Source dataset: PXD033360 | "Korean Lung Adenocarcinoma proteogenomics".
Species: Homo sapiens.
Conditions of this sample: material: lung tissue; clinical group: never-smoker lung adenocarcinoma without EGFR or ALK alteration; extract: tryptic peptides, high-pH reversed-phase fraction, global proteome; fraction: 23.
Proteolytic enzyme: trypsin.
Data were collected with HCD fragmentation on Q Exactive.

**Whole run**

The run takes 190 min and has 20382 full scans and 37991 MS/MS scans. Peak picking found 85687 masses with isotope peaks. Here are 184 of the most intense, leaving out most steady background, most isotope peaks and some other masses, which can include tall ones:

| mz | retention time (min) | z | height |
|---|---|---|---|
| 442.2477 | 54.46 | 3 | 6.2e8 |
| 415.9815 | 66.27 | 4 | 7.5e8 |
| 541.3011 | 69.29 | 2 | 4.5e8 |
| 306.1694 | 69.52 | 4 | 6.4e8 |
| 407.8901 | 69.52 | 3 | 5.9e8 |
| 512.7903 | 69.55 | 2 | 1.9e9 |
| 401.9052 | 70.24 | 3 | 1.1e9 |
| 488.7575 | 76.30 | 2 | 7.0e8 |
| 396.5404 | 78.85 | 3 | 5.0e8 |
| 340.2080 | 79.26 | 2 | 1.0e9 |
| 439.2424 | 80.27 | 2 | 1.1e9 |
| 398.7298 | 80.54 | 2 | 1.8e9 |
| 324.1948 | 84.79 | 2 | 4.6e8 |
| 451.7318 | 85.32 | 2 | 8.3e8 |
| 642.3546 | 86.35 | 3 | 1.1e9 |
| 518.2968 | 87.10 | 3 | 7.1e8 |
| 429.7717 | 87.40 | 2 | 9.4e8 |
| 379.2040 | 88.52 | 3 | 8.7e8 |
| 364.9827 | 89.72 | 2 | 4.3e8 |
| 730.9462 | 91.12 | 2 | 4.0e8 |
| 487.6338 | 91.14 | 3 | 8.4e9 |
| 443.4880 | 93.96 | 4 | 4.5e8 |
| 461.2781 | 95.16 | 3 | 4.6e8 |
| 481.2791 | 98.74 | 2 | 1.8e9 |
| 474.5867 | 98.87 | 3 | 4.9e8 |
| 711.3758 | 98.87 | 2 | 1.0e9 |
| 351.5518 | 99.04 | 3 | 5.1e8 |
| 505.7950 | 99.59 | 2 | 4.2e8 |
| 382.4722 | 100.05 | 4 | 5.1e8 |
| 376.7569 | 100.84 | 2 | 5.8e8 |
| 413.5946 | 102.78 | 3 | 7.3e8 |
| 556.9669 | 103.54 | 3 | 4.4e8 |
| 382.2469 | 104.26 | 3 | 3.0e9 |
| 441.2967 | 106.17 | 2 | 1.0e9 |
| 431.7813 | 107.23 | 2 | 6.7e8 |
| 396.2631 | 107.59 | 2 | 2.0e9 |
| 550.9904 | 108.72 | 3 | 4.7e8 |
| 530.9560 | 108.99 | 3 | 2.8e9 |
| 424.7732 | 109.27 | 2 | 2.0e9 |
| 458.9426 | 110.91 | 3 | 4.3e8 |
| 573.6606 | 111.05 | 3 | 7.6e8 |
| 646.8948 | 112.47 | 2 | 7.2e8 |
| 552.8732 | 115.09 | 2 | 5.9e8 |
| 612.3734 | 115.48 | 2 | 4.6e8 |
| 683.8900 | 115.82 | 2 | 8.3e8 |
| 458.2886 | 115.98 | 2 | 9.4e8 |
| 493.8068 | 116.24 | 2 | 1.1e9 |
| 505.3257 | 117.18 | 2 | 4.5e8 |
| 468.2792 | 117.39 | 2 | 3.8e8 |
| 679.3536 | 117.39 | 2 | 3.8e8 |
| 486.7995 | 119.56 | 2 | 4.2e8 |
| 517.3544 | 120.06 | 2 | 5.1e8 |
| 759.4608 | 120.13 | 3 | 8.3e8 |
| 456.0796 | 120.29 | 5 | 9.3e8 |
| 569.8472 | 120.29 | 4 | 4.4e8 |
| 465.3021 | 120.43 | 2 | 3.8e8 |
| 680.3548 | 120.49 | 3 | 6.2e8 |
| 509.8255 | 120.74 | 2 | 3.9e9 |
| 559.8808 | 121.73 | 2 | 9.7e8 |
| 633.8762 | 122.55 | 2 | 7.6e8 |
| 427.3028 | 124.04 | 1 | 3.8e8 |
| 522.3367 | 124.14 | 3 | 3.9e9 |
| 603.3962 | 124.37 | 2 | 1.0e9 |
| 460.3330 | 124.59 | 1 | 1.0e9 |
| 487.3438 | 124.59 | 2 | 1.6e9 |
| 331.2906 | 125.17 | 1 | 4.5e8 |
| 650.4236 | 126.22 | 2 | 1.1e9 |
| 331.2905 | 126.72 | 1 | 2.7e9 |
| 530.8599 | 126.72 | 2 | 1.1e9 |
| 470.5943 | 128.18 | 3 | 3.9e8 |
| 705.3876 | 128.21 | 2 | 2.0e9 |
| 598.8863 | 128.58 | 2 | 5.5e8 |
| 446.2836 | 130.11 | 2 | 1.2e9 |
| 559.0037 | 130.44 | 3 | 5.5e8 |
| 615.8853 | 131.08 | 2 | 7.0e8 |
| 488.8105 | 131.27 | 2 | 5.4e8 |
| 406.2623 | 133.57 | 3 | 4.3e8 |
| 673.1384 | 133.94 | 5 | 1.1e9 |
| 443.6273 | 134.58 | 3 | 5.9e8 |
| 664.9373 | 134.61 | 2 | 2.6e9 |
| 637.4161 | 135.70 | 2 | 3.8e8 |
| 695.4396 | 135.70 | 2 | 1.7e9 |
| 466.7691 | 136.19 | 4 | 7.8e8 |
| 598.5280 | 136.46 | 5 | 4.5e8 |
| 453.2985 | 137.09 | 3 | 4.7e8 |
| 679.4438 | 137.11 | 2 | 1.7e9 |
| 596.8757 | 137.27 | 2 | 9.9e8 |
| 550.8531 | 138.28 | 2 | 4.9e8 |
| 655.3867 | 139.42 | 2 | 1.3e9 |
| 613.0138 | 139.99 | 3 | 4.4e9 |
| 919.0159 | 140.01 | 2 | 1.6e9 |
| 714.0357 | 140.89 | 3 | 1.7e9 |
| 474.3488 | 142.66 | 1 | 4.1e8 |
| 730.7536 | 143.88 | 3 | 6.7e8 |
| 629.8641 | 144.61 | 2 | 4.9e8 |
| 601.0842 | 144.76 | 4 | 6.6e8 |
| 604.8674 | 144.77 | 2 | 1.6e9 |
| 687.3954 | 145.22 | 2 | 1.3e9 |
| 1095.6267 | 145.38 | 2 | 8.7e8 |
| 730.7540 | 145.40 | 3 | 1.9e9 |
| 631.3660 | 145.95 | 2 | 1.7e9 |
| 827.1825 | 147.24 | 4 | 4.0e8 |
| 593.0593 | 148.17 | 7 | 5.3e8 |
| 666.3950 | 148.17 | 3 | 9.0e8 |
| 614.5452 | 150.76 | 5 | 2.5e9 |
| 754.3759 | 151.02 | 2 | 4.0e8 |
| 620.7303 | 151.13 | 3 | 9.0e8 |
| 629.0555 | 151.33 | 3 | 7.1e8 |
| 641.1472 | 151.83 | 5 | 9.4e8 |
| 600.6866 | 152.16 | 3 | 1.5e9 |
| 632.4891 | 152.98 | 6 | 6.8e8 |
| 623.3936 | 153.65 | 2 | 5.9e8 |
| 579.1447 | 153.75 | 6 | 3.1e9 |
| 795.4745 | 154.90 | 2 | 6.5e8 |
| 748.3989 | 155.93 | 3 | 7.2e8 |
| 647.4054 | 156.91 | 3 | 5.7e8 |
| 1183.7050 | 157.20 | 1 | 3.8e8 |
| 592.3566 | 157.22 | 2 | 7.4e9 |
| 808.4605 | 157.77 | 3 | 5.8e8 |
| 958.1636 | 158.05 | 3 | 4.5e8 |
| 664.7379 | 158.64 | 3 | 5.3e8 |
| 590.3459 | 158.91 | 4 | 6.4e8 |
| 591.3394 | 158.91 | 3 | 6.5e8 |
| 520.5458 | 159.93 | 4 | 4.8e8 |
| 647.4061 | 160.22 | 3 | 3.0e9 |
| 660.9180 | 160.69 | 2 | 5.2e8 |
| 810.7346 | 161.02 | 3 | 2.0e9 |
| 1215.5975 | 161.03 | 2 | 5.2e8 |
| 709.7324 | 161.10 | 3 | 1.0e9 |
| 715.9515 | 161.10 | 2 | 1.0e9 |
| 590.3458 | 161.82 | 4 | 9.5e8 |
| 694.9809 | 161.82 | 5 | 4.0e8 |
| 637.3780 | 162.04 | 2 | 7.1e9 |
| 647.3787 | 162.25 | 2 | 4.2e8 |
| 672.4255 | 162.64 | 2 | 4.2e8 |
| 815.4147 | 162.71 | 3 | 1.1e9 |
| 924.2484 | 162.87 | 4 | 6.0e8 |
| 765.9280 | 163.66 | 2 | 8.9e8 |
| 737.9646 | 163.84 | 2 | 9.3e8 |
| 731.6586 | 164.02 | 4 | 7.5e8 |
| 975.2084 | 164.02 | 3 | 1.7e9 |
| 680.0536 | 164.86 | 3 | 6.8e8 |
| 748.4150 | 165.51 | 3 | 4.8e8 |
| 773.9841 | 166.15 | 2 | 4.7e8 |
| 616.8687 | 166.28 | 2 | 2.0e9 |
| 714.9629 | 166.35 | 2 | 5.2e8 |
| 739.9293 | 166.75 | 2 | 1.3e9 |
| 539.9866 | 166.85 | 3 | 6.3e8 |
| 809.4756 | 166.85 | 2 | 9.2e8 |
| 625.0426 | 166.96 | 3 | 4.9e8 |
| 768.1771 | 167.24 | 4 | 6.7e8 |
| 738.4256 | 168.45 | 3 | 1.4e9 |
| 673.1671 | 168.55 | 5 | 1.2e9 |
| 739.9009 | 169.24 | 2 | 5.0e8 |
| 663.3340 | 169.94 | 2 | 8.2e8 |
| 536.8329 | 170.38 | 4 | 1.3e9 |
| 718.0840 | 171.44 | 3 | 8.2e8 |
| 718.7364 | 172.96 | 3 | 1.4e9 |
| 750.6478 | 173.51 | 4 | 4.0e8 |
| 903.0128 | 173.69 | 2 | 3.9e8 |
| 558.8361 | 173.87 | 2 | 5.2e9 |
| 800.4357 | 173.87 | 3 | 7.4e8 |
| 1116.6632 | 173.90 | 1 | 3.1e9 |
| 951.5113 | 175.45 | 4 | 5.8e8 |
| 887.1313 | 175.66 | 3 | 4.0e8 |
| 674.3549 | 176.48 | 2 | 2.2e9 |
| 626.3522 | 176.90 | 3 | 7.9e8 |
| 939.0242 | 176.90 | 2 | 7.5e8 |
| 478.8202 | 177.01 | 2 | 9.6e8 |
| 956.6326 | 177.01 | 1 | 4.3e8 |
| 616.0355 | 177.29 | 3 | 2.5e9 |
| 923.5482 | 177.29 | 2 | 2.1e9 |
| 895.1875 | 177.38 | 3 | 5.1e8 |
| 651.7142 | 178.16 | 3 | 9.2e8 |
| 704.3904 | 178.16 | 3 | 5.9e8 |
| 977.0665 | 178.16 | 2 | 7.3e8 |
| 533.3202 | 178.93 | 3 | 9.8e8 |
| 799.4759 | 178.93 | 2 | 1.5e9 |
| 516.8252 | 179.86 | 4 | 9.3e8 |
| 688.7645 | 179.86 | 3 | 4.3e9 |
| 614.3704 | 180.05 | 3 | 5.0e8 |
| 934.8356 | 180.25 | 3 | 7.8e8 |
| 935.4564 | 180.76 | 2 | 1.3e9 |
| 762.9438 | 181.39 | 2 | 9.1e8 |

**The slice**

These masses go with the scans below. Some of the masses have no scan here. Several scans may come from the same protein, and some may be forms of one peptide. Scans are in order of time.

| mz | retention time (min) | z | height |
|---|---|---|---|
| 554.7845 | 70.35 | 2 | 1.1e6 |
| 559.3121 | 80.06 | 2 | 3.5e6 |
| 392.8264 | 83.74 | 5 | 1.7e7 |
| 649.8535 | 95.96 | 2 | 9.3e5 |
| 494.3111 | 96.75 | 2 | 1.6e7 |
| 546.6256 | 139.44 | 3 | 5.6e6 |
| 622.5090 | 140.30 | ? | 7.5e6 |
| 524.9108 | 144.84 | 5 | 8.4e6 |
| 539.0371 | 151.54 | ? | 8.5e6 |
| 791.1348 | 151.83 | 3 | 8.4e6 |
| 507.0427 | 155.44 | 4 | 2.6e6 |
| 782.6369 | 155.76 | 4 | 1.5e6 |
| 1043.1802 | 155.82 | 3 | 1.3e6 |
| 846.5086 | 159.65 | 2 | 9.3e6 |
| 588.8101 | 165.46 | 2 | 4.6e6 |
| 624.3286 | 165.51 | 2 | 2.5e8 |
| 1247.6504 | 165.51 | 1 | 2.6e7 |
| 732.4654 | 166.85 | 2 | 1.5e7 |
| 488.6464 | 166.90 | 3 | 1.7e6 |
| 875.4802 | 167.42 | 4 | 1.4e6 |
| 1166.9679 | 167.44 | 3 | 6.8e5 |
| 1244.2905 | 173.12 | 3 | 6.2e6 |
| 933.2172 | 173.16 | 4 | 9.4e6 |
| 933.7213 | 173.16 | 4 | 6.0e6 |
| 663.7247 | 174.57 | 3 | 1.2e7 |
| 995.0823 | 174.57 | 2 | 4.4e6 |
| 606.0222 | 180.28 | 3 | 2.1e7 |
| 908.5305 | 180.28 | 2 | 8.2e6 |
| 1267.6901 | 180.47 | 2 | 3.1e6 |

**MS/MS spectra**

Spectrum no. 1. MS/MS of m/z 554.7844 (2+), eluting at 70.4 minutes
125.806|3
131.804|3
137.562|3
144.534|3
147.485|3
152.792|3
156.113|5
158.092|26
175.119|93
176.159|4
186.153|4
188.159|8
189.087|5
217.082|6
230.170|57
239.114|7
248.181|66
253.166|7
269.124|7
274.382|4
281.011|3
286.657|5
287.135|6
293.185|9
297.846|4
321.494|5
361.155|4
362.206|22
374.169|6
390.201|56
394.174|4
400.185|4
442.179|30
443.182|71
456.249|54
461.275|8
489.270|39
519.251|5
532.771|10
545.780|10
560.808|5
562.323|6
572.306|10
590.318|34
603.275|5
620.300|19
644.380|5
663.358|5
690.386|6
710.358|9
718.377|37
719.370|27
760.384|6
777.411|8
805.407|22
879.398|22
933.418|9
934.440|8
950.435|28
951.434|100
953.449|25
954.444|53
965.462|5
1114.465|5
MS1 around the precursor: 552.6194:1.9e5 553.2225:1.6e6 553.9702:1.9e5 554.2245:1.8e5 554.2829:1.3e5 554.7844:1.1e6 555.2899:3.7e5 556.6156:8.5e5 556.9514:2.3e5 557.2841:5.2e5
Sequences that fit:
- [TMT6plex]-C[Carbamidomethyl]VTQSER [0.99]
Source protein: Receptor-type tyrosine-protein phosphatase kappa (PTPRK, Q15262)
Peak assignments:
ion	m/z
y1-NH3	158.092
y1	175.119
tag ion	230.170
y2-NH3	287.135
a1	362.206
y3-NH3	374.169
b1	390.201
a2	461.275
b2	489.270
y4	519.251
precursor-H2O++	545.780
a3	562.323
b3-H2O	572.306
b3	590.318
y5-NH3	603.275
y5	620.300
a4	690.386
b4	718.377
y6	719.370
a5	777.411
b5	805.407

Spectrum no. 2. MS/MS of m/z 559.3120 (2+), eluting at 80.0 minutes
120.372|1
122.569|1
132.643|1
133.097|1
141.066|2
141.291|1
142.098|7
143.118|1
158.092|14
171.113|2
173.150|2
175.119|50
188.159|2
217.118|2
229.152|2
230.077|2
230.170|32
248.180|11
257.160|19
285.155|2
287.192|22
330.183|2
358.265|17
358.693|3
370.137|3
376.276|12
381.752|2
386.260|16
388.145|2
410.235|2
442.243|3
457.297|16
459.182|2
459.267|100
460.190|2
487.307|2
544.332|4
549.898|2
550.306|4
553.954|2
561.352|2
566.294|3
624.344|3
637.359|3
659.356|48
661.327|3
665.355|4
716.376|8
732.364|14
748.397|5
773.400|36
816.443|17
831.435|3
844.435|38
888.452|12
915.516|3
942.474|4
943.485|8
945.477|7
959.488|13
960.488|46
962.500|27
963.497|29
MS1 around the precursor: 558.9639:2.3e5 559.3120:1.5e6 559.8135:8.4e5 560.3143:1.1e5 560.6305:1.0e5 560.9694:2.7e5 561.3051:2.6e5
Sequences that fit:
- [TMT6plex]-GVASDGGAVR [0.99]
Source protein: KN motif and ankyrin repeat domain-containing protein 3 (KANK3, Q6NY19)
Peak assignments:
ion	m/z
int VA-CO	143.118
y1-NH3	158.092
int VA	171.113
y1	175.119
int DGG	230.077
tag ion	230.170
y2-NH3	257.160
int GGAV	285.155
b1	287.192
a2	358.265
b2	386.260
y5-NH3	442.243
b3	457.297
y5	459.267
b4	544.332
precursor-H2O++	550.306
b5	659.356
y7	661.327
b6	716.376
y8	732.364
b7	773.400
a8	816.443
y9	831.435
b8	844.435

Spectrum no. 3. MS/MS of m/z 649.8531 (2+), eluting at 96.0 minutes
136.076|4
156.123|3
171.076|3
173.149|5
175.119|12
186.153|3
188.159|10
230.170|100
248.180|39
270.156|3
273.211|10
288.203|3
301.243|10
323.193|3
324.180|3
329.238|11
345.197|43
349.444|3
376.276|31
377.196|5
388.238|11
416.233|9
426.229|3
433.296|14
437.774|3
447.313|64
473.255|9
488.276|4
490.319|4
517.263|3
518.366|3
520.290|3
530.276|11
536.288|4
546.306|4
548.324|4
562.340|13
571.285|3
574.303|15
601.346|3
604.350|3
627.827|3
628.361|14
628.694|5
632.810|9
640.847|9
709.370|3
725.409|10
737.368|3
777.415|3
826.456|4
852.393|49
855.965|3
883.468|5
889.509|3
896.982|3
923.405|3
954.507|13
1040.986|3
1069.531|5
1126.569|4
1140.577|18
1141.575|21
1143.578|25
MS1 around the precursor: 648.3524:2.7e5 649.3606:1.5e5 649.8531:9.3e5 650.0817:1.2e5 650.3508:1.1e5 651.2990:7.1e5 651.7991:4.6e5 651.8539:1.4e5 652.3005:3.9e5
Sequences that fit:
- [TMT6plex]-N[Deamidated]AGTYDAK[TMT6plex] [0.99]
Source protein: Tubulin polymerization-promoting protein family member 3 (TPPP3, Q9BW30)
Peak assignments:
ion	m/z
immonium Y	136.076
tag ion	230.170
b1	345.197
y1	376.276
a2	388.238
b2	416.233
y2	447.313
b3	473.255
a4	546.306
y3	562.340
b4	574.303
precursor-H2O++	640.847
a5	709.370
y4	725.409
b5	737.368
y5	826.456
b6	852.393
y6	883.468
y7	954.507

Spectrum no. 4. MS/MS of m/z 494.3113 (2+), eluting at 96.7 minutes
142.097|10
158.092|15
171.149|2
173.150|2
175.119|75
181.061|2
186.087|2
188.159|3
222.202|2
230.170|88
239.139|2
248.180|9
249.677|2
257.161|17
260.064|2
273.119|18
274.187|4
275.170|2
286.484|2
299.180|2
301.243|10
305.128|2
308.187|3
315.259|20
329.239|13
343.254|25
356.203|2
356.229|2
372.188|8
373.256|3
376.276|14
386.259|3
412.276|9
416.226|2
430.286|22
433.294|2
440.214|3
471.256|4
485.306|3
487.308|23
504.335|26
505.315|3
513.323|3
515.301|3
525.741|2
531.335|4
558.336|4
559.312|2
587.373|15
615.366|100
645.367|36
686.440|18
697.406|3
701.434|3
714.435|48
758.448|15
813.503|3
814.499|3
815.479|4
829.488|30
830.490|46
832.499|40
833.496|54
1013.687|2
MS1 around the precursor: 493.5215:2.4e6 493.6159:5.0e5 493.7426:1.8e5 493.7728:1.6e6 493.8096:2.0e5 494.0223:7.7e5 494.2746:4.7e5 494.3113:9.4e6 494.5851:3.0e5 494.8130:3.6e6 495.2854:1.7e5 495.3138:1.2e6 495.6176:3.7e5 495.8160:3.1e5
Sequences that fit:
- [TMT6plex]-ISGQVVR [0.99]
Source protein: DNA replication licensing factor MCM6 (MCM6, Q14566)
Peak assignments:
ion	m/z
y1-NH3	158.092
y1	175.119
int GQ	186.087
tag ion	230.170
y2-NH3	257.161
int SGQ	273.119
y2	274.187
a1	315.259
b1	343.254
y3-NH3	356.229
int SGQV	372.188
y3	373.256
b2-H2O	412.276
b2	430.286
precursor-H2O++	485.306
b3	487.308
y5	558.336
a4	587.373
b4	615.366
y6	645.367
a5	686.440
b5-NH3	697.406
b5	714.435
b6	813.503

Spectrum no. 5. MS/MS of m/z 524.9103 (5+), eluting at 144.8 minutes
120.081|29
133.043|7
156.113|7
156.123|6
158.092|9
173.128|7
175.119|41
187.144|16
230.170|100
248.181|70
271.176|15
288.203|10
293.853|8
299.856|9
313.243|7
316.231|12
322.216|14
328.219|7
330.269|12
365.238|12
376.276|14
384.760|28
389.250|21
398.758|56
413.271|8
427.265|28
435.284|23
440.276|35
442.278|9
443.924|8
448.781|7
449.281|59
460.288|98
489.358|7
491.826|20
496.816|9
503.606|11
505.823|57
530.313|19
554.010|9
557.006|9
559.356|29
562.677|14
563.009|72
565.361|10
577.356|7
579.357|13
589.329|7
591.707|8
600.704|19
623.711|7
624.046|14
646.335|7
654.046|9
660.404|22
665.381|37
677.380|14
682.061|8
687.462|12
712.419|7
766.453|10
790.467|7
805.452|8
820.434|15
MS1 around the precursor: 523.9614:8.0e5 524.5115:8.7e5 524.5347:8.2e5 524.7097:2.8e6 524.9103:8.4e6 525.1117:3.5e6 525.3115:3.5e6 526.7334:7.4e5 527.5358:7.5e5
Sequences that fit: none found

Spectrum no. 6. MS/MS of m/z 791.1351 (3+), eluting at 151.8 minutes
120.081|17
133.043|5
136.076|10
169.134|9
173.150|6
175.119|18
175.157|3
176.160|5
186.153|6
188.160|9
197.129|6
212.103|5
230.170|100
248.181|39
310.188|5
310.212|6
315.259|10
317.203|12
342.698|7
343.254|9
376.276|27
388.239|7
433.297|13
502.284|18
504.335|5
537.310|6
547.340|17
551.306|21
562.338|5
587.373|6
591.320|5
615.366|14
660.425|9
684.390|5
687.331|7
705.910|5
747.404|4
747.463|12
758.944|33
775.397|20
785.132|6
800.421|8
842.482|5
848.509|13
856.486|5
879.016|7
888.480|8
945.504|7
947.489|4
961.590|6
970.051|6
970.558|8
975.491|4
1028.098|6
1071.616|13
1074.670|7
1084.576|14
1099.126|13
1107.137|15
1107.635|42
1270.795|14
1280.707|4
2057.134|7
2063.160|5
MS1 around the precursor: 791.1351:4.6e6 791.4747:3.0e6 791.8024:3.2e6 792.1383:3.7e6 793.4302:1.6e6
Sequences that fit:
- [TMT6plex]-SANIC[Carbamidomethyl]IGRPVLLTSLNGK[TMT6plex] [0.99]
Source protein: ATPase family gene 2 protein homolog A (AFG2A, Q8NB90)
Peak assignments:
ion	m/z
immonium C(cam)	133.043
tag ion	230.170
int PVL	310.212
b1	317.203
y1	376.276
b2	388.239
y2	433.297
b3	502.284
y3	547.340
b8++	551.306
y9++	587.373
b9-NH3++	591.320
b4	615.366
y4	660.425
b11++	705.910
a5	747.404
y5	747.463
b5	775.397
precursor-H2O+++	785.132
y6	848.509
b14++	856.486
y14++	879.016
b6	888.480
b7	945.504
y7	961.590
b16++	970.051
b16++ isotope	970.558
y17++	1028.098
y8	1074.670
b8-NH3	1084.576
y10	1270.795
b10-NH3	1280.707

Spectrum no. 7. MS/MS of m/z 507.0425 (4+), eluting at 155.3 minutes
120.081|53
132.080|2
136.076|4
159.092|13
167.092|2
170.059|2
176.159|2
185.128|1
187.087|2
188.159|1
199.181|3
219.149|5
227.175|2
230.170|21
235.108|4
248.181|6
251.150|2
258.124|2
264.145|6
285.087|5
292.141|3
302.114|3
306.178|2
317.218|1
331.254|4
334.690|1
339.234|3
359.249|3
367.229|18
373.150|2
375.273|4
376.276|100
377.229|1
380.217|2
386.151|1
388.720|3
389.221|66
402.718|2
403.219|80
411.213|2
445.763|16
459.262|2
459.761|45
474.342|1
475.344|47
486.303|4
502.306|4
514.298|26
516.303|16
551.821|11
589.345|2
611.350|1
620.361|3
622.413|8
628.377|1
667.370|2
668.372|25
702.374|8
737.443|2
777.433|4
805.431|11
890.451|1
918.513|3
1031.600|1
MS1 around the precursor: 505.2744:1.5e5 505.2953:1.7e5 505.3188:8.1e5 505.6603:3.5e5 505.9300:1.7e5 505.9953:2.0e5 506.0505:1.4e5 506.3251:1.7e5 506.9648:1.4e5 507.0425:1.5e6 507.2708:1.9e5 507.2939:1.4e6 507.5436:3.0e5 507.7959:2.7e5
Sequences that fit:
- [TMT6plex]-HFPGHLLAWDFVK[TMT6plex] [0.99]
Source protein: Leucyl-cystinyl aminopeptidase (LNPEP, Q9UIQ6)
Peak assignments:
ion	m/z
immonium F	120.081
immonium W	159.092
int LA	185.128
int LL-CO	199.181
int LL	227.175
tag ion	230.170
int HL	251.150
int AW	258.124
int PGH	292.141
int WD	302.114
b3++	306.178
b4++	334.690
a1	339.234
y1-NH3	359.249
b1	367.229
int AWD	373.150
y1	376.276
b5++	403.219
b6++	459.761
y2	475.344
a2	486.303
b2	514.298
b7++	516.303
b8++	551.821
int PGHLLA	589.345
b3	611.350
y3	622.413
b4	668.372
b10++	702.374
y4	737.443
a5	777.433
b5	805.431
b6	918.513
b7	1031.600

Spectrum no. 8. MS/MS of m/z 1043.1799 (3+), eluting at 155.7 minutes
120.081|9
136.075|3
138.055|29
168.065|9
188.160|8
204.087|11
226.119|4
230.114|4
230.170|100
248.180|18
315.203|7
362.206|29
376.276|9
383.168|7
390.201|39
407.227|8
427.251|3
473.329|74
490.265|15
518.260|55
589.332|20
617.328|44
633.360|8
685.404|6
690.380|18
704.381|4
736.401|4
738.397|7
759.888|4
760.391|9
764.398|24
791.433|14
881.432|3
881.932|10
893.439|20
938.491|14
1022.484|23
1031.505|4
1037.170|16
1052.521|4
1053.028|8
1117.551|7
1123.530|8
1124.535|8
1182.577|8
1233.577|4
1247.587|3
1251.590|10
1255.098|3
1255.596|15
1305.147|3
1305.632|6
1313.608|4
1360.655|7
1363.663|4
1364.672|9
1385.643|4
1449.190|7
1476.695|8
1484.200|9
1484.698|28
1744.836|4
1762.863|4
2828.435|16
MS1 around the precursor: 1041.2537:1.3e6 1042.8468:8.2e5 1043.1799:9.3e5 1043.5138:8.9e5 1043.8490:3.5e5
Sequences that fit:
- [TMT6plex]-C[Carbamidomethyl]QVFEETQIGGERYN[Deamidated]FFTGC[Carbamidomethyl]PK[TMT6plex] isolated at M+1 [0.50]
- [TMT6plex]-C[Carbamidomethyl]QVFEETQIGGERYNFFTGC[Carbamidomethyl]PK[TMT6plex] isolated at M+2 [0.40]
The 1 Da shift has two readings: isotope or deamidation.
Source protein: T-complex protein 1 subunit eta (CCT7, Q99832)
Peak assignments (first sequence):
ion	m/z
immonium F	120.081
immonium Y	136.075
int TQ	230.114
tag ion	230.170
a1	362.206
y1	376.276
b1	390.201
y2	473.329
a2	490.265
b2	518.260
a3	589.332
b3	617.328
y3	633.360
y4	690.380
a4	736.401
y10++	760.391
b4	764.398
y5	791.433
y13++	881.932
b5	893.439
y6	938.491
b6	1022.484
precursor-NH3+++	1037.170
y16++	1053.028
y17++	1117.551
b7	1123.530
b7 isotope	1124.535
y8-H2O	1182.577
b8-H2O	1233.577
b19++	1247.587
b8	1251.590
y19++	1255.596
y20++	1305.147
y21-NH3++	1360.655
y9	1363.663
b9	1364.672
y13-H2O	1744.836
y13	1762.863

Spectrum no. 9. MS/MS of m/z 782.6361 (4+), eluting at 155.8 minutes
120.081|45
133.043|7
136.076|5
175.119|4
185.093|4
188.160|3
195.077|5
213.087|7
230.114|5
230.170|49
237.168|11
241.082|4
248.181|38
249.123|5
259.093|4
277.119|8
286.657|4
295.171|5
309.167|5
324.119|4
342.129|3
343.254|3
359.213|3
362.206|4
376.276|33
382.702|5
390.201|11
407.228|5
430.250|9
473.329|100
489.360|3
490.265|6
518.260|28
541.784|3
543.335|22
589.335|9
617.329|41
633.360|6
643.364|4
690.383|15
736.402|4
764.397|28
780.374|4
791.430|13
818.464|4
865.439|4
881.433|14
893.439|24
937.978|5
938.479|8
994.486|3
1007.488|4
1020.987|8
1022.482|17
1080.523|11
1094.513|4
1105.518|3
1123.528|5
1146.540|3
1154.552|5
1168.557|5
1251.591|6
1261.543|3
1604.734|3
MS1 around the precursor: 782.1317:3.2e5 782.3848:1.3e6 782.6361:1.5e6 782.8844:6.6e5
Sequences that fit:
- [TMT6plex]-C[Carbamidomethyl]QVFEETQIGGERYNFFTGC[Carbamidomethyl]PK[TMT6plex] isolated at M+2 [0.99]
Source protein: T-complex protein 1 subunit eta (CCT7, Q99832)
Peak assignments:
ion	m/z
immonium F	120.081
immonium C(cam)	133.043
immonium Y	136.076
int TQ	230.114
tag ion	230.170
y2++	237.168
int EE-H2O	241.082
int FT	249.123
int EE	259.093
int FE	277.119
a1	362.206
y1	376.276
b1	390.201
y2	473.329
a2	490.265
b2	518.260
a3	589.335
b3	617.329
y3	633.360
y4	690.383
a4	736.402
b4	764.397
y5	791.430
a5	865.439
y13++	881.433
b5	893.439
y14++	937.978
y14++ isotope	938.479
a6	994.486
b15++	1020.987
b6	1022.482
b16++	1094.513
b7-H2O	1105.518
b7	1123.528
b8	1251.591

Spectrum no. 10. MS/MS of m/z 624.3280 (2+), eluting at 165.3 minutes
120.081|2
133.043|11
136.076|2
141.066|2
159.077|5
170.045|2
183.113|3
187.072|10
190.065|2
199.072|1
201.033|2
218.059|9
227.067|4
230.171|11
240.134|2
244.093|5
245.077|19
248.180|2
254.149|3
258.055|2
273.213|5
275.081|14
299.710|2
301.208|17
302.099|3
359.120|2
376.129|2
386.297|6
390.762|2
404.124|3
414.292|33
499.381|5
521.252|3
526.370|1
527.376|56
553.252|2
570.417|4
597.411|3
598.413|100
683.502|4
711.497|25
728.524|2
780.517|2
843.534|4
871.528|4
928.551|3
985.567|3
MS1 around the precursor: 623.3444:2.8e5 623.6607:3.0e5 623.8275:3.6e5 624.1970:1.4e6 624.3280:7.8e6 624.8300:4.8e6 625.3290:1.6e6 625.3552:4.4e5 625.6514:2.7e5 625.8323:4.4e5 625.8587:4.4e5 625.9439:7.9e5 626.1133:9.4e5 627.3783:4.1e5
Sequences that fit:
- [TMT6plex]-ALLALC[Carbamidomethyl]GGED [0.99]
Source protein: Annexin A6 (ANXA6, P08133)
Peak assignments:
ion	m/z
immonium C(cam)	133.043
int GE-CO	159.077
int GE	187.072
int C[Carbamidomethyl]G-CO	190.065
int C[Carbamidomethyl]G	218.059
tag ion	230.171
int GGE	244.093
y2-H2O	245.077
a1	273.213
int C[Carbamidomethyl]GG	275.081
b1	301.208
y3-H2O	302.099
y4-H2O	359.120
a2	386.297
int C[Carbamidomethyl]GGE	404.124
b2	414.292
a3	499.381
b3	527.376
a4	570.417
b4	598.413
a5	683.502
b5	711.497
a6	843.534
b6	871.528
b7	928.551
b8	985.567

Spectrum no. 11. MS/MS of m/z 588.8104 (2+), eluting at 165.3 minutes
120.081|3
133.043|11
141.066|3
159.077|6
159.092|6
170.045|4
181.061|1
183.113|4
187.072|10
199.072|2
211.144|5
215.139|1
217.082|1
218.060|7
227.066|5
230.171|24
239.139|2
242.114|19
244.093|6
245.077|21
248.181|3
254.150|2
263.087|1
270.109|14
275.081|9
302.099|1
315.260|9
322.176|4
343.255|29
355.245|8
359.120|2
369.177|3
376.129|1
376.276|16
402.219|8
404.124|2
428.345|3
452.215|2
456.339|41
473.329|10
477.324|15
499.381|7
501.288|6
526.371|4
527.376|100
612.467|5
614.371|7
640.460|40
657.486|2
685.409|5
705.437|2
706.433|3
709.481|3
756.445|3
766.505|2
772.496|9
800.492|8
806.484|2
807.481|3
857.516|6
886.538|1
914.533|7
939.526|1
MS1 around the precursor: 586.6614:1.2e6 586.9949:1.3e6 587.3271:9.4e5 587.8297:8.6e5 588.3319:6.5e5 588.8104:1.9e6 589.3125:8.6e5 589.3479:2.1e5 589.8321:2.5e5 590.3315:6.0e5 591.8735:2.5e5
Compared with scan 10, the neutral mass is about 71.04 Da lighter. Moved by the same mass: that scan's b2 to 343.255 (b1 here), b3 to 456.339 (b2 here), b4 to 527.376 (b3 here), b5 to 640.460 (b4 here), b6 to 800.492 (b5 here).
Sequences that fit:
- [TMT6plex]-LLALC[Carbamidomethyl]GGED [0.99]
Source protein: Annexin A6 (ANXA6, P08133)
Peak assignments:
ion	m/z
immonium C(cam)	133.043
int GE-CO	159.077
int GE	187.072
int C[Carbamidomethyl]G	218.060
tag ion	230.171
int GGE	244.093
y2-H2O	245.077
y2	263.087
int C[Carbamidomethyl]GG	275.081
y3-H2O	302.099
a1	315.260
b1	343.255
y4-H2O	359.120
int C[Carbamidomethyl]GGE	404.124
a2	428.345
b2	456.339
a3	499.381
b3	527.376
a4	612.467
b4	640.460
a5	772.496
b5	800.492
b6	857.516
a7	886.538
b7	914.533

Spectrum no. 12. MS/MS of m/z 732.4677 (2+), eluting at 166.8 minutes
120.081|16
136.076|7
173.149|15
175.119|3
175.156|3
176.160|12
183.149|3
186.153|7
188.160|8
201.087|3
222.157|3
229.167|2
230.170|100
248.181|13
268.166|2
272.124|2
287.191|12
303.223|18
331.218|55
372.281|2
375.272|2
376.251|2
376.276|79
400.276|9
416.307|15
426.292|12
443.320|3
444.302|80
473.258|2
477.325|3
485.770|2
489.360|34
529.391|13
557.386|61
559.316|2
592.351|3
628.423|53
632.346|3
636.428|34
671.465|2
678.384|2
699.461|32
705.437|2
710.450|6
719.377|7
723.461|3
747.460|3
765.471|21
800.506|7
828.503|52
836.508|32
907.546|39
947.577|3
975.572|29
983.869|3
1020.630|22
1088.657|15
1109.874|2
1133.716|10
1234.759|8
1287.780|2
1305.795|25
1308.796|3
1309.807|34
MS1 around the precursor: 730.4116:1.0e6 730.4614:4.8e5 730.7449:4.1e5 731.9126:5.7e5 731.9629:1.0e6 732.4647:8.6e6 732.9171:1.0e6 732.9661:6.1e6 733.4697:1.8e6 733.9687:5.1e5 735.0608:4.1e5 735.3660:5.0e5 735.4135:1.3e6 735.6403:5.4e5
Sequences that fit:
- [TMT6plex]-TLLAAEFLK[TMT6plex] [0.99]
Source protein: T-complex protein 1 subunit eta (CCT7, Q99832)
Peak assignments:
ion	m/z
immonium F	120.081
int AE	201.087
tag ion	230.170
int AAE	272.124
a1	303.223
b1	331.218
y1	376.276
a2	416.307
b2-H2O	426.292
b2	444.302
y2	489.360
a3	529.391
b3	557.386
b4	628.423
y3	636.428
a5	671.465
b5	699.461
precursor-H2O++	723.461
y4-H2O	747.460
y4	765.471
a6	800.506
b6	828.503
y5	836.508
y6	907.546
a7	947.577
b7	975.572
y7	1020.630
b8	1088.657
y8	1133.716

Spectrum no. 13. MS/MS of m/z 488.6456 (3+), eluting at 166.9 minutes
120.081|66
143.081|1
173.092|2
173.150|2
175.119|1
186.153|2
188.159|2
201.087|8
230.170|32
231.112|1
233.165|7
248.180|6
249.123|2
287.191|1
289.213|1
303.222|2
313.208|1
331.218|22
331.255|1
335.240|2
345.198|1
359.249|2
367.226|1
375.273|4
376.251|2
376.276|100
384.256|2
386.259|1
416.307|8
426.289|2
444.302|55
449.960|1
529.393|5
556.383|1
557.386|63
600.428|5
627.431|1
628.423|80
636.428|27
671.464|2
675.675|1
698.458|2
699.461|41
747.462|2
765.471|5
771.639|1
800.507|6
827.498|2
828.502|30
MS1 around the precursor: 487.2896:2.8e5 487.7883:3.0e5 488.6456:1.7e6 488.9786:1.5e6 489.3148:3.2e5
Same neutral mass as scan 12, in a different charge state and at about the same time. The peaks in common include that scan's b2, b3, b4, b5, b6, y1, y3 and y4.
Sequences that fit:
- [TMT6plex]-TLLAAEFLK[TMT6plex] [0.99]
Source protein: T-complex protein 1 subunit eta (CCT7, Q99832)
Peak assignments:
ion	m/z
immonium F	120.081
int AA	143.081
int AE-CO	173.092
int AE	201.087
tag ion	230.170
a1	303.222
b1	331.218
y1-NH3	359.249
y1	376.276
a2	416.307
b2-H2O	426.289
b2	444.302
a3	529.393
b3	557.386
a4	600.428
b4	628.423
y3	636.428
a5	671.464
b5	699.461
y4-H2O	747.462
y4	765.471
a6	800.507
b6	828.502

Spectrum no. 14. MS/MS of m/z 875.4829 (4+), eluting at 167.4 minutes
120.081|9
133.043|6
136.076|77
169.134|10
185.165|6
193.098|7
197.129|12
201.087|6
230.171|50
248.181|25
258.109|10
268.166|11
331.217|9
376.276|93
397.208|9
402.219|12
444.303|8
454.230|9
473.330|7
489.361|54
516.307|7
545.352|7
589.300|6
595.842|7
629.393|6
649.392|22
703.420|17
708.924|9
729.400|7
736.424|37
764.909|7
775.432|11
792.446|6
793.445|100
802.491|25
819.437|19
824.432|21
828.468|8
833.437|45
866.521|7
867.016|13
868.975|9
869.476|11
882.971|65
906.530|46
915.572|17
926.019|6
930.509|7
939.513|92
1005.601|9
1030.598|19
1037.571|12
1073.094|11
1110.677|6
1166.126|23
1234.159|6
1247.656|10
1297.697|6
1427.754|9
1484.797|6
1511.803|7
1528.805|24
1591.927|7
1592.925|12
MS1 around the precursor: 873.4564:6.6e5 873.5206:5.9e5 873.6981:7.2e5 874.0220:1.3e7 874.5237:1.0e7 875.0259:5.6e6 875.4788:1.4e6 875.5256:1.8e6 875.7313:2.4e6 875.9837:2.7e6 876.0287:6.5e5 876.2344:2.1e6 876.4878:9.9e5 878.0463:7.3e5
Sequences that fit:
- [TMT6plex]-TLTGTVIDSGD[Dehydrated]GVTHVIPVAEGYVIGSC[Carbamidomethyl]IK[TMT6plex] [0.80]
Source protein: Actin-related protein 3 (ACTR3, P61158), if the peptide is right
Peak assignments:
ion	m/z
immonium C(cam)	133.043
immonium Y	136.076
int PV-CO	169.134
int PV	197.129
int AE	201.087
tag ion	230.171
int AEG	258.109
int PVA	268.166
b1	331.217
y1	376.276
int PVAE	397.208
b2	444.303
int PVAEG	454.230
y2	489.361
b3	545.352
y3	649.392
b5	703.420
y4	736.424
y5-H2O	775.432
y5	793.445
b6	802.491
b15-H2O++	824.432
b15++	833.437
b16++	882.971
y6	906.530
b7	915.572
b17-H2O++	930.509
b17++	939.513
y7	1005.601
b8	1030.598
b19++	1037.571
b20++	1073.094
b22++	1166.126
b23++	1247.656
b13	1427.754
b14	1528.805

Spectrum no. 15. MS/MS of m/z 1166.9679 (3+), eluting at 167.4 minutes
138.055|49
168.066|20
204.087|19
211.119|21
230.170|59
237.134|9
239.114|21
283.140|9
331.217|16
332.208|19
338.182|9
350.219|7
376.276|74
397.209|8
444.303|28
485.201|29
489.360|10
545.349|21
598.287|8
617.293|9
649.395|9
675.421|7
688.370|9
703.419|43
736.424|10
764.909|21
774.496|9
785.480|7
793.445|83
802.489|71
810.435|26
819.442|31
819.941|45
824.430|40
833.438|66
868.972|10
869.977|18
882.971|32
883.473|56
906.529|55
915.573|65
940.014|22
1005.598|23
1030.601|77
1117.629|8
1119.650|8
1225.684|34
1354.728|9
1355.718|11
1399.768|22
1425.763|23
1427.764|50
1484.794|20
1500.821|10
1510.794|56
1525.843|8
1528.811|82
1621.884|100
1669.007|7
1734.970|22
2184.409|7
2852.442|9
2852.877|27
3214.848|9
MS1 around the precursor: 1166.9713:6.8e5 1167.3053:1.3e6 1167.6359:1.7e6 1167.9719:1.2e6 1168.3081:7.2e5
Sequences that fit:
- [TMT6plex]-TLTGTVIDSGD[Dehydrated]GVTHVIPVAEGYVIGSC[Carbamidomethyl]IK[TMT6plex] [0.85]
Source protein: Actin-related protein 3 (ACTR3, P61158)
Peak assignments:
ion	m/z
int TH-CO	211.119
tag ion	230.170
int HV	237.134
int TH	239.114
b1	331.217
int VTH	338.182
int HVI	350.219
y1	376.276
int PVAE	397.209
b2	444.303
y2	489.360
b3	545.349
int PVAEGY	617.293
y3	649.395
a5	675.421
b5	703.419
y4	736.424
a6	774.496
y5	793.445
b6	802.489
b15-H2O++	824.430
b15++	833.438
b16++	882.971
b16++ isotope	883.473
y6	906.529
b7	915.573
y7	1005.598
b8	1030.601
b9	1117.629
y9	1225.684
y10	1354.728
a13	1399.768
y11	1425.763
b13	1427.764
a14	1500.821
b14-H2O	1510.794
b14	1528.811
y13	1621.884
y14	1734.970

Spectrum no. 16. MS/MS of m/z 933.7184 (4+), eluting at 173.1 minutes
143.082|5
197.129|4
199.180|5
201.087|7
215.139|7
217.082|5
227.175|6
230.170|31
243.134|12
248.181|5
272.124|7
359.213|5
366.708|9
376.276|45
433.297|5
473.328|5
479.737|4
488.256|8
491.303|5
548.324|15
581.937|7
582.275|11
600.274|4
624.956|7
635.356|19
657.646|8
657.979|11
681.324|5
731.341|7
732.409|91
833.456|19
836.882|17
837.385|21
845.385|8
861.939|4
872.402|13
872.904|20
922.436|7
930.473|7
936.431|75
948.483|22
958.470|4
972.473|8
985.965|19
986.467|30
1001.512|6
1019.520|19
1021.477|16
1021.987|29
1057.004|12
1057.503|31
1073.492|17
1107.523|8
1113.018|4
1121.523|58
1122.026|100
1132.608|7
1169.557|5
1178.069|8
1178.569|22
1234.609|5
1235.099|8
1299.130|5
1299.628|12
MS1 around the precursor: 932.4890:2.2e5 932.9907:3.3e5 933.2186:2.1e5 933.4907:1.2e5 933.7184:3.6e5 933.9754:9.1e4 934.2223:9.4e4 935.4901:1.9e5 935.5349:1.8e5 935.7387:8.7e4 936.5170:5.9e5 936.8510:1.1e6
Sequences that fit:
- [TMT6plex]-EEGGENLDQAREDAQVAAEILEIADTPSGDK[TMT6plex] isolated at M+3 [0.99]
Source protein: Annexin A6 (ANXA6, P08133)
Peak assignments:
ion	m/z
int AA	143.082
int IL-CO	199.180
int AE	201.087
int EI-CO	215.139
int DT	217.082
int IL	227.175
tag ion	230.170
int EI	243.134
int AAE	272.124
b1	359.213
y5++	366.708
y1	376.276
b2	488.256
y2	491.303
y3	548.324
y4	635.356
b5	731.341
y5	732.409
y6	833.456
b13++	836.882
b13++ isotope	837.385
b6	845.385
b14++	872.402
b14++ isotope	872.904
y7-H2O	930.473
b15++	936.431
y7	948.483
b7	958.470
b16++	985.965
b16++ isotope	986.467
y8-H2O	1001.512
y8	1019.520
b17++	1021.477
b17++ isotope	1021.987
b18++	1057.004
b18++ isotope	1057.503
b8	1073.492
b19-NH3++	1113.018
b19++	1121.523
b19++ isotope	1122.026
y9	1132.608
b20-NH3++	1169.557
b20++	1178.069
b20++ isotope	1178.569
b21++	1234.609
b22++	1299.130
b22++ isotope	1299.628

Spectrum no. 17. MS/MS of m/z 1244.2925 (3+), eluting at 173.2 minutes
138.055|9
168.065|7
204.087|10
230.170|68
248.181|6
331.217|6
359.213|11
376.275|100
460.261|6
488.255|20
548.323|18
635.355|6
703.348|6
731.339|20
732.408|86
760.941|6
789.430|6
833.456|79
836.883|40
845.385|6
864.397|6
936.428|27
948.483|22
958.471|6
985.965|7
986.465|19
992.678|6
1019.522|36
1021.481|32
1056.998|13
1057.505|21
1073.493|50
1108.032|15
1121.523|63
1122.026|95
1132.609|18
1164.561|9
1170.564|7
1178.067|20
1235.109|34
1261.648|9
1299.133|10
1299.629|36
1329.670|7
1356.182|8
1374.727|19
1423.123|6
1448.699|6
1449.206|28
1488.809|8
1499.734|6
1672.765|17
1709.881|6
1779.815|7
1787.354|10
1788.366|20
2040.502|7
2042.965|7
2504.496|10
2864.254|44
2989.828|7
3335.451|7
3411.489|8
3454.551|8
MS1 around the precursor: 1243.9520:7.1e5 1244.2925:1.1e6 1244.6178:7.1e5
Sequences that fit:
- [TMT6plex]-EEGGENLDQAREDAQVAAEILEIADTPSGDK[TMT6plex] isolated at M+2 [0.99]
Source protein: Annexin A6 (ANXA6, P08133)
Peak assignments:
ion	m/z
tag ion	230.170
a1	331.217
b1	359.213
y1	376.275
a2	460.261
b2	488.255
y3	548.323
y4	635.355
a5	703.348
b5	731.339
y5	732.408
y6	833.456
b13++	836.883
b6	845.385
b15++	936.428
y7	948.483
b7	958.471
b16++	985.965
b16++ isotope	986.465
y8	1019.522
b17++	1021.481
b18++	1056.998
b18++ isotope	1057.505
b8	1073.493
b19++	1121.523
b19++ isotope	1122.026
y9	1132.609
b20++	1178.067
y10	1261.648
b22++	1299.133
b22++ isotope	1299.629
y11	1374.727
b25++	1448.699
b25++ isotope	1449.206
b13	1672.765

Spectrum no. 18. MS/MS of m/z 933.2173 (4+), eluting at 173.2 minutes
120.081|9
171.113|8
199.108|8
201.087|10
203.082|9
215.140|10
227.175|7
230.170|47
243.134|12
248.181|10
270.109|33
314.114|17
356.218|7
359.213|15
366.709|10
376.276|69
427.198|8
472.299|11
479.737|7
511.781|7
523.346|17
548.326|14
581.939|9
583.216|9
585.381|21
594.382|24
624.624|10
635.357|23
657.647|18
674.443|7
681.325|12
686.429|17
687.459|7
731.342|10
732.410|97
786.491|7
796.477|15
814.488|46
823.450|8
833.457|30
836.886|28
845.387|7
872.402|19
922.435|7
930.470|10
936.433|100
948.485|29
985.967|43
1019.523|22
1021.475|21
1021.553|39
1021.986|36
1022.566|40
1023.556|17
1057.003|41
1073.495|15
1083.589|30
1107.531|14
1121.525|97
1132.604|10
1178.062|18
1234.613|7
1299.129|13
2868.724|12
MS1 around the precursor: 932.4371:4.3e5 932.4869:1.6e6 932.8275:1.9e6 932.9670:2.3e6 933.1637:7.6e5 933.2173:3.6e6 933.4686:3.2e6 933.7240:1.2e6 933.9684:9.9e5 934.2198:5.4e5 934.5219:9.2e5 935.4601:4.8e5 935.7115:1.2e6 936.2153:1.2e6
Sequences that fit:
- [TMT6plex]-EEGGENLDQAREDAQVAAEILEIADTPSGDK[TMT6plex] isolated at M+1 [0.99]
Source protein: Annexin A6 (ANXA6, P08133)
Peak assignments:
ion	m/z
int VA	171.113
int TP	199.108
int AE	201.087
int EI-CO	215.140
int IL	227.175
tag ion	230.170
int EI	243.134
int EIL	356.218
b1	359.213
y5++	366.709
y1	376.276
y3	548.326
y4	635.357
b5	731.342
y5	732.410
y6	833.457
b13++	836.886
b6	845.387
b14++	872.402
y7-H2O	930.470
b15++	936.433
y7	948.485
b16++	985.967
y8	1019.523
b18++	1057.003
b8	1073.495
b19++	1121.525
y9	1132.604
b20++	1178.062
b21++	1234.613
b22++	1299.129

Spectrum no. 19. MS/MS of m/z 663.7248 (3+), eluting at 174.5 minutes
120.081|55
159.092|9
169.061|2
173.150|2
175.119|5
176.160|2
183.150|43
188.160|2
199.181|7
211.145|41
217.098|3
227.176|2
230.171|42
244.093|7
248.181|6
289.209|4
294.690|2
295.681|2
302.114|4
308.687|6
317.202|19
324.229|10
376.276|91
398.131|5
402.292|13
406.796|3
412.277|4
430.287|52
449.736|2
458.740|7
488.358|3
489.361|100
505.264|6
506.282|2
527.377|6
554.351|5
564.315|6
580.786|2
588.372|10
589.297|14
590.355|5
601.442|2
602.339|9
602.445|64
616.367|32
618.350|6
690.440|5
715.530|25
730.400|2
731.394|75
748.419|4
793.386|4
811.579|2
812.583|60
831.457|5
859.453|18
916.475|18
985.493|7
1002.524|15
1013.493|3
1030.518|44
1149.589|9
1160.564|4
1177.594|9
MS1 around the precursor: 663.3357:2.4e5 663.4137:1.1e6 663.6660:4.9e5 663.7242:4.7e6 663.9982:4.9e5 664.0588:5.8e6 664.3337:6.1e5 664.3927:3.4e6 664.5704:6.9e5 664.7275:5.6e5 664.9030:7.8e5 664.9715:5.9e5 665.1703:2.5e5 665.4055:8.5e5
Sequences that fit:
- [TMT6plex]-SLWDQGNFPLIIK[TMT6plex] [0.99]
Source protein: T-cell surface glycoprotein CD4 (CD4, P01730)
Peak assignments:
ion	m/z
immonium F	120.081
immonium W	159.092
int PL-CO	183.150
int LI-CO	199.181
int PL	211.145
int LI	227.176
tag ion	230.171
int DQ	244.093
a1	289.209
int WD	302.114
b1	317.202
int PLI	324.229
y1	376.276
a2	402.292
y5++	406.796
b2-H2O	412.277
b2	430.287
y2	489.361
a3	588.372
y3	602.445
b3	616.367
y4	715.530
b4	731.394
y5	812.583
a5	831.457
b5	859.453
b6	916.475
a7	1002.524
b7-NH3	1013.493
b7	1030.518
a8	1149.589
b8-NH3	1160.564
b8	1177.594

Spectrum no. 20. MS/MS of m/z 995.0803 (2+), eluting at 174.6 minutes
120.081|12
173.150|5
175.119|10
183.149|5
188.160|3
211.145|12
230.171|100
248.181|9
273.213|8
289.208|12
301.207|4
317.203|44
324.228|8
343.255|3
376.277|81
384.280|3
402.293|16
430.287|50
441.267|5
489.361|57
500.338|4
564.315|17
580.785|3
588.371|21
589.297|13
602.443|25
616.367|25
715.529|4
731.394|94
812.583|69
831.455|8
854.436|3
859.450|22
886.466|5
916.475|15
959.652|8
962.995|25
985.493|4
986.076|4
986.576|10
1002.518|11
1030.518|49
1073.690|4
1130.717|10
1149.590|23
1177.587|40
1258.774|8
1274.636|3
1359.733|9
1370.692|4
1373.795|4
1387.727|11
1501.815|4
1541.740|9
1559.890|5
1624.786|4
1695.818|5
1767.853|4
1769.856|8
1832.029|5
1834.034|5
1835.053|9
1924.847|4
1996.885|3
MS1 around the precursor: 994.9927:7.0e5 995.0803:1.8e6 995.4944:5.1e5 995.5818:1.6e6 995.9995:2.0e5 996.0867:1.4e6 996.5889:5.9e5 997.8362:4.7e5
The same neutral mass as scan 19, in a different charge state and at about the same time. The peaks in common include that scan's b6, b7, b8, y1, y2, y3, y4 and y5.
Sequences that fit:
- [TMT6plex]-SLWDQGNFPLIIK[TMT6plex] [0.99]
Source protein: T-cell surface glycoprotein CD4 (CD4, P01730)
Peak assignments:
ion	m/z
immonium F	120.081
int PL-CO	183.149
int PL	211.145
tag ion	230.171
a1	289.208
b1	317.203
int PLI	324.228
y1	376.277
a2	402.293
b2	430.287
y2	489.361
a3	588.371
y3	602.443
b3	616.367
y4	715.529
b4	731.394
y5	812.583
a5	831.455
b5	859.450
b6	916.475
y6	959.652
precursor-H2O++	986.076
precursor-NH3++	986.576
a7	1002.518
b7	1030.518
y7	1073.690
y8	1130.717
a8	1149.590
b8	1177.587
y9	1258.774
b9	1274.636
a10	1359.733
b10-NH3	1370.692
y10	1373.795
b10	1387.727
y11	1559.890

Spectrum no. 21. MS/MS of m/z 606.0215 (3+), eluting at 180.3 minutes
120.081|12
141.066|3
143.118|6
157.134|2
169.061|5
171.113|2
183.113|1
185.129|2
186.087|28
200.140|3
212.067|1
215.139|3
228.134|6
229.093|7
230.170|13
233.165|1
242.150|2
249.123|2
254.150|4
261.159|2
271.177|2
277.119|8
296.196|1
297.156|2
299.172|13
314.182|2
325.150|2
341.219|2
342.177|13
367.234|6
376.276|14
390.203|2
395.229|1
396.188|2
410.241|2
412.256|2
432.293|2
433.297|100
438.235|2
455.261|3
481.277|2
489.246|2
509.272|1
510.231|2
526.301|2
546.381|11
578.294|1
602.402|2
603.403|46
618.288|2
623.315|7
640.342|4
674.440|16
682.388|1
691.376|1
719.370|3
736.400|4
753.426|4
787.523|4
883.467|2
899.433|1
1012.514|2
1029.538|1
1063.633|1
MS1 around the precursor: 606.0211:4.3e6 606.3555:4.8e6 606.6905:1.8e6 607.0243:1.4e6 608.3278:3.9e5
Sequences that fit:
- ANLINNIFELAGLGK[TMT6plex] [0.99]
Source protein: Leucyl-cystinyl aminopeptidase (LNPEP, Q9UIQ6)
Peak assignments:
ion	m/z
immonium F	120.081
int GL-CO	143.118
int LA-CO	157.134
b2-NH3	169.061
int GL	171.113
int LA	185.129
b2	186.087
int NL-CO	200.140
int NL	228.134
int NN	229.093
tag ion	230.170
int IF-CO	233.165
int LAG	242.150
int FE-CO	249.123
int IF	261.159
a3	271.177
int FE	277.119
b3	299.172
int NLI	341.219
int INN	342.177
y1	376.276
int IFE	390.203
b4-NH3	395.229
b4	412.256
y2	433.297
int NLIN	455.261
int NNIF	489.246
b5-NH3	509.272
b5	526.301
y3	546.381
y4	603.403
b6-NH3	623.315
b6	640.342
y5	674.440
b7-NH3	736.400
b7	753.426
y6	787.523
b8-NH3	883.467
b9-NH3	1012.514
b9	1029.538
y8	1063.633

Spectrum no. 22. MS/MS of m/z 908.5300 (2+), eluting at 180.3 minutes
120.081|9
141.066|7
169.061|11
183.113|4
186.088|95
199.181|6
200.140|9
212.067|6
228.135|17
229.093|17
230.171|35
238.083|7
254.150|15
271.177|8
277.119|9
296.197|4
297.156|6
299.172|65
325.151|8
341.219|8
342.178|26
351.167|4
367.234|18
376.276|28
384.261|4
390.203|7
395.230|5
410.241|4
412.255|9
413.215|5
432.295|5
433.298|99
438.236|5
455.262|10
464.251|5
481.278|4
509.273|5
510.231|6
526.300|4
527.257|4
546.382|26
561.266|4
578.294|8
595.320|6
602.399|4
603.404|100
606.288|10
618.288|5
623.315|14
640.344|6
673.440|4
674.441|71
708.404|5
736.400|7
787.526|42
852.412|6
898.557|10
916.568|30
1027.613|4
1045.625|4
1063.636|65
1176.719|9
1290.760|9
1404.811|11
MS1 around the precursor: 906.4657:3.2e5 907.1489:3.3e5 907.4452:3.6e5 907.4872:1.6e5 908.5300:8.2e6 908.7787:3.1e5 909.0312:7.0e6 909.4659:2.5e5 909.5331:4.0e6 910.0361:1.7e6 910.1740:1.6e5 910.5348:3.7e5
Same neutral mass as scan 21, in a different charge state and at about the same time. Recurring here: that scan's b6, y1, y2, y3, y4, y5, y6 and y8.
Sequences that fit:
- ANLINNIFELAGLGK[TMT6plex] [0.99]
Source protein: Leucyl-cystinyl aminopeptidase (LNPEP, Q9UIQ6)
Peak assignments:
ion	m/z
immonium F	120.081
b2-NH3	169.061
b2	186.088
int NL-CO	200.140
int NL	228.135
int NN	229.093
tag ion	230.171
a3	271.177
int FE	277.119
b3	299.172
int NLI	341.219
int INN	342.178
y1	376.276
a4	384.261
int IFE	390.203
b4-NH3	395.230
b4	412.255
y2	433.298
int NLIN	455.262
b5-NH3	509.273
b5	526.300
y3	546.382
y4	603.404
b6-NH3	623.315
b6	640.344
y5	674.441
b7-NH3	736.400
y6	787.526
y7-H2O	898.557
y7	916.568
y8-H2O	1045.625
y8	1063.636
y9	1176.719
y10	1290.760
y11	1404.811

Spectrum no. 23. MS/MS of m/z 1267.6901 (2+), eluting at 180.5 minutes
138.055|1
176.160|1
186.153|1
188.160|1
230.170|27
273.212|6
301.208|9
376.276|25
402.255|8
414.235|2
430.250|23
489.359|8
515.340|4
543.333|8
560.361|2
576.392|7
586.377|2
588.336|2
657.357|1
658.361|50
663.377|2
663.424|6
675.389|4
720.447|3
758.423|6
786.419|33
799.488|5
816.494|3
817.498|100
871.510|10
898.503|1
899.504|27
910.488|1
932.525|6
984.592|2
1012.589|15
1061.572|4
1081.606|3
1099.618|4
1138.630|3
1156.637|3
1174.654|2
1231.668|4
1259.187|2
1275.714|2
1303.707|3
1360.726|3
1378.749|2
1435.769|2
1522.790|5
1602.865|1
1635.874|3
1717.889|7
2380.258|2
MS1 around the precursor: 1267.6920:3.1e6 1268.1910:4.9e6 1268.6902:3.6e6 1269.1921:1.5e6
Sequences that fit:
- [TMT6plex]-AELDQLLSGFGLEDPGSSLK[TMT6plex] [0.99]
Source protein: Tensin-3 (TNS3, Q68CZ2)
Peak assignments:
ion	m/z
tag ion	230.170
a1	273.212
b1	301.208
y1	376.276
a2	402.255
b2	430.250
y2	489.359
a3	515.340
b3	543.333
y3	576.392
b4	658.361
y4	663.424
y5	720.447
a5	758.423
b5	786.419
y6-H2O	799.488
y6	817.498
a6	871.510
b6	899.504
y7	932.525
a7	984.592
b7	1012.589
y8	1061.572
b8-H2O	1081.606
b8	1099.618
b9-H2O	1138.630
b9	1156.637
y9	1174.654
y10	1231.668
precursor-NH3++	1259.187
a10	1275.714
b10	1303.707
b11	1360.726
y11	1378.749
y12	1435.769
y13	1522.790
b13	1602.865
y14	1635.874
b14	1717.889

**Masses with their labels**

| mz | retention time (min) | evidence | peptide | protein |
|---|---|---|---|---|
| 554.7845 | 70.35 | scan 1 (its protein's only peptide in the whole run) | [TMT6plex]-C[Carbamidomethyl]VTQSER | PTPRK (rests on one peptide) |
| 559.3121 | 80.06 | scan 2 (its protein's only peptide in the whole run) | [TMT6plex]-GVASDGGAVR | KANK3 (rests on one peptide) |
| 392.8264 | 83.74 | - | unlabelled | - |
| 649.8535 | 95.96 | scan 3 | [TMT6plex]-N[Deamidated]AGTYDAK[TMT6plex] | TPPP3 |
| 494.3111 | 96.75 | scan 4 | [TMT6plex]-ISGQVVR | MCM6 |
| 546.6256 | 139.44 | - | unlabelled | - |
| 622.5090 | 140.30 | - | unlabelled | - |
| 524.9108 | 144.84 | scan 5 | unlabelled | - |
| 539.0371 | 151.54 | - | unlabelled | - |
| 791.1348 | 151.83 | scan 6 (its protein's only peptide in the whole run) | [TMT6plex]-SANIC[Carbamidomethyl]IGRPVLLTSLNGK[TMT6plex] | AFG2A (rests on one peptide) |
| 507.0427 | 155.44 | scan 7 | [TMT6plex]-HFPGHLLAWDFVK[TMT6plex] | LNPEP |
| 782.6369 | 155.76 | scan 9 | [TMT6plex]-C[Carbamidomethyl]QVFEETQIGGERYNFFTGC[Carbamidomethyl]PK[TMT6plex] isolated at M+2 | CCT7 |
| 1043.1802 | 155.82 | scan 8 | [TMT6plex]-C[Carbamidomethyl]QVFEETQIGGERYN[Deamidated]FFTGC[Carbamidomethyl]PK[TMT6plex] isolated at M+1 (uncertain) | CCT7 |
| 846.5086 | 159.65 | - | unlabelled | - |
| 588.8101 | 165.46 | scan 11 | [TMT6plex]-LLALC[Carbamidomethyl]GGED | ANXA6 |
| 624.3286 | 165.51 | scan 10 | [TMT6plex]-ALLALC[Carbamidomethyl]GGED | ANXA6 |
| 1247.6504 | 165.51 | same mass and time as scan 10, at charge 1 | [TMT6plex]-ALLALC[Carbamidomethyl]GGED | ANXA6 |
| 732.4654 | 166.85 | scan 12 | [TMT6plex]-TLLAAEFLK[TMT6plex] | CCT7 |
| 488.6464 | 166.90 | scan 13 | [TMT6plex]-TLLAAEFLK[TMT6plex] | CCT7 |
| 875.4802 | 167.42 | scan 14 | [TMT6plex]-TLTGTVIDSGD[Dehydrated]GVTHVIPVAEGYVIGSC[Carbamidomethyl]IK[TMT6plex] (uncertain) | ACTR3, if the peptide is right |
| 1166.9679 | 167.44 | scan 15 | [TMT6plex]-TLTGTVIDSGD[Dehydrated]GVTHVIPVAEGYVIGSC[Carbamidomethyl]IK[TMT6plex] | ACTR3 |
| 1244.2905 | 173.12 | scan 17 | [TMT6plex]-EEGGENLDQAREDAQVAAEILEIADTPSGDK[TMT6plex] isolated at M+2 | ANXA6 |
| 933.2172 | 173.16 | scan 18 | [TMT6plex]-EEGGENLDQAREDAQVAAEILEIADTPSGDK[TMT6plex] isolated at M+1 | ANXA6 |
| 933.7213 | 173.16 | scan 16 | [TMT6plex]-EEGGENLDQAREDAQVAAEILEIADTPSGDK[TMT6plex] isolated at M+3 | ANXA6 |
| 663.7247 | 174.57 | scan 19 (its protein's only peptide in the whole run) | [TMT6plex]-SLWDQGNFPLIIK[TMT6plex] | CD4 (rests on one peptide) |
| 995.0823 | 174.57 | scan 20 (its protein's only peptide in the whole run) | [TMT6plex]-SLWDQGNFPLIIK[TMT6plex] | CD4 (rests on one peptide) |
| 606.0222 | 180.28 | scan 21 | ANLINNIFELAGLGK[TMT6plex] | LNPEP |
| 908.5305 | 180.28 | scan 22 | ANLINNIFELAGLGK[TMT6plex] | LNPEP |
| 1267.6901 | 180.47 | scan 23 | [TMT6plex]-AELDQLLSGFGLEDPGSSLK[TMT6plex] | TNS3 |

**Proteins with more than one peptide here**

- Scans 7, 21 and 22: 2 peptides of Leucyl-cystinyl aminopeptidase (LNPEP, Q9UIQ6). These scans cover residues 729-743 and 934-946 of its 1025 residues.
- Scans 8, 9, 12 and 13: 2 peptides of T-complex protein 1 subunit eta (CCT7, Q99832). These scans cover residues 98-106 and 345-366 of its 543 residues.
- Scans 10, 11, 16, 17 and 18: 3 peptides of Annexin A6 (ANXA6, P08133). These scans cover residues 510-540 and 664-673 of its 673 residues.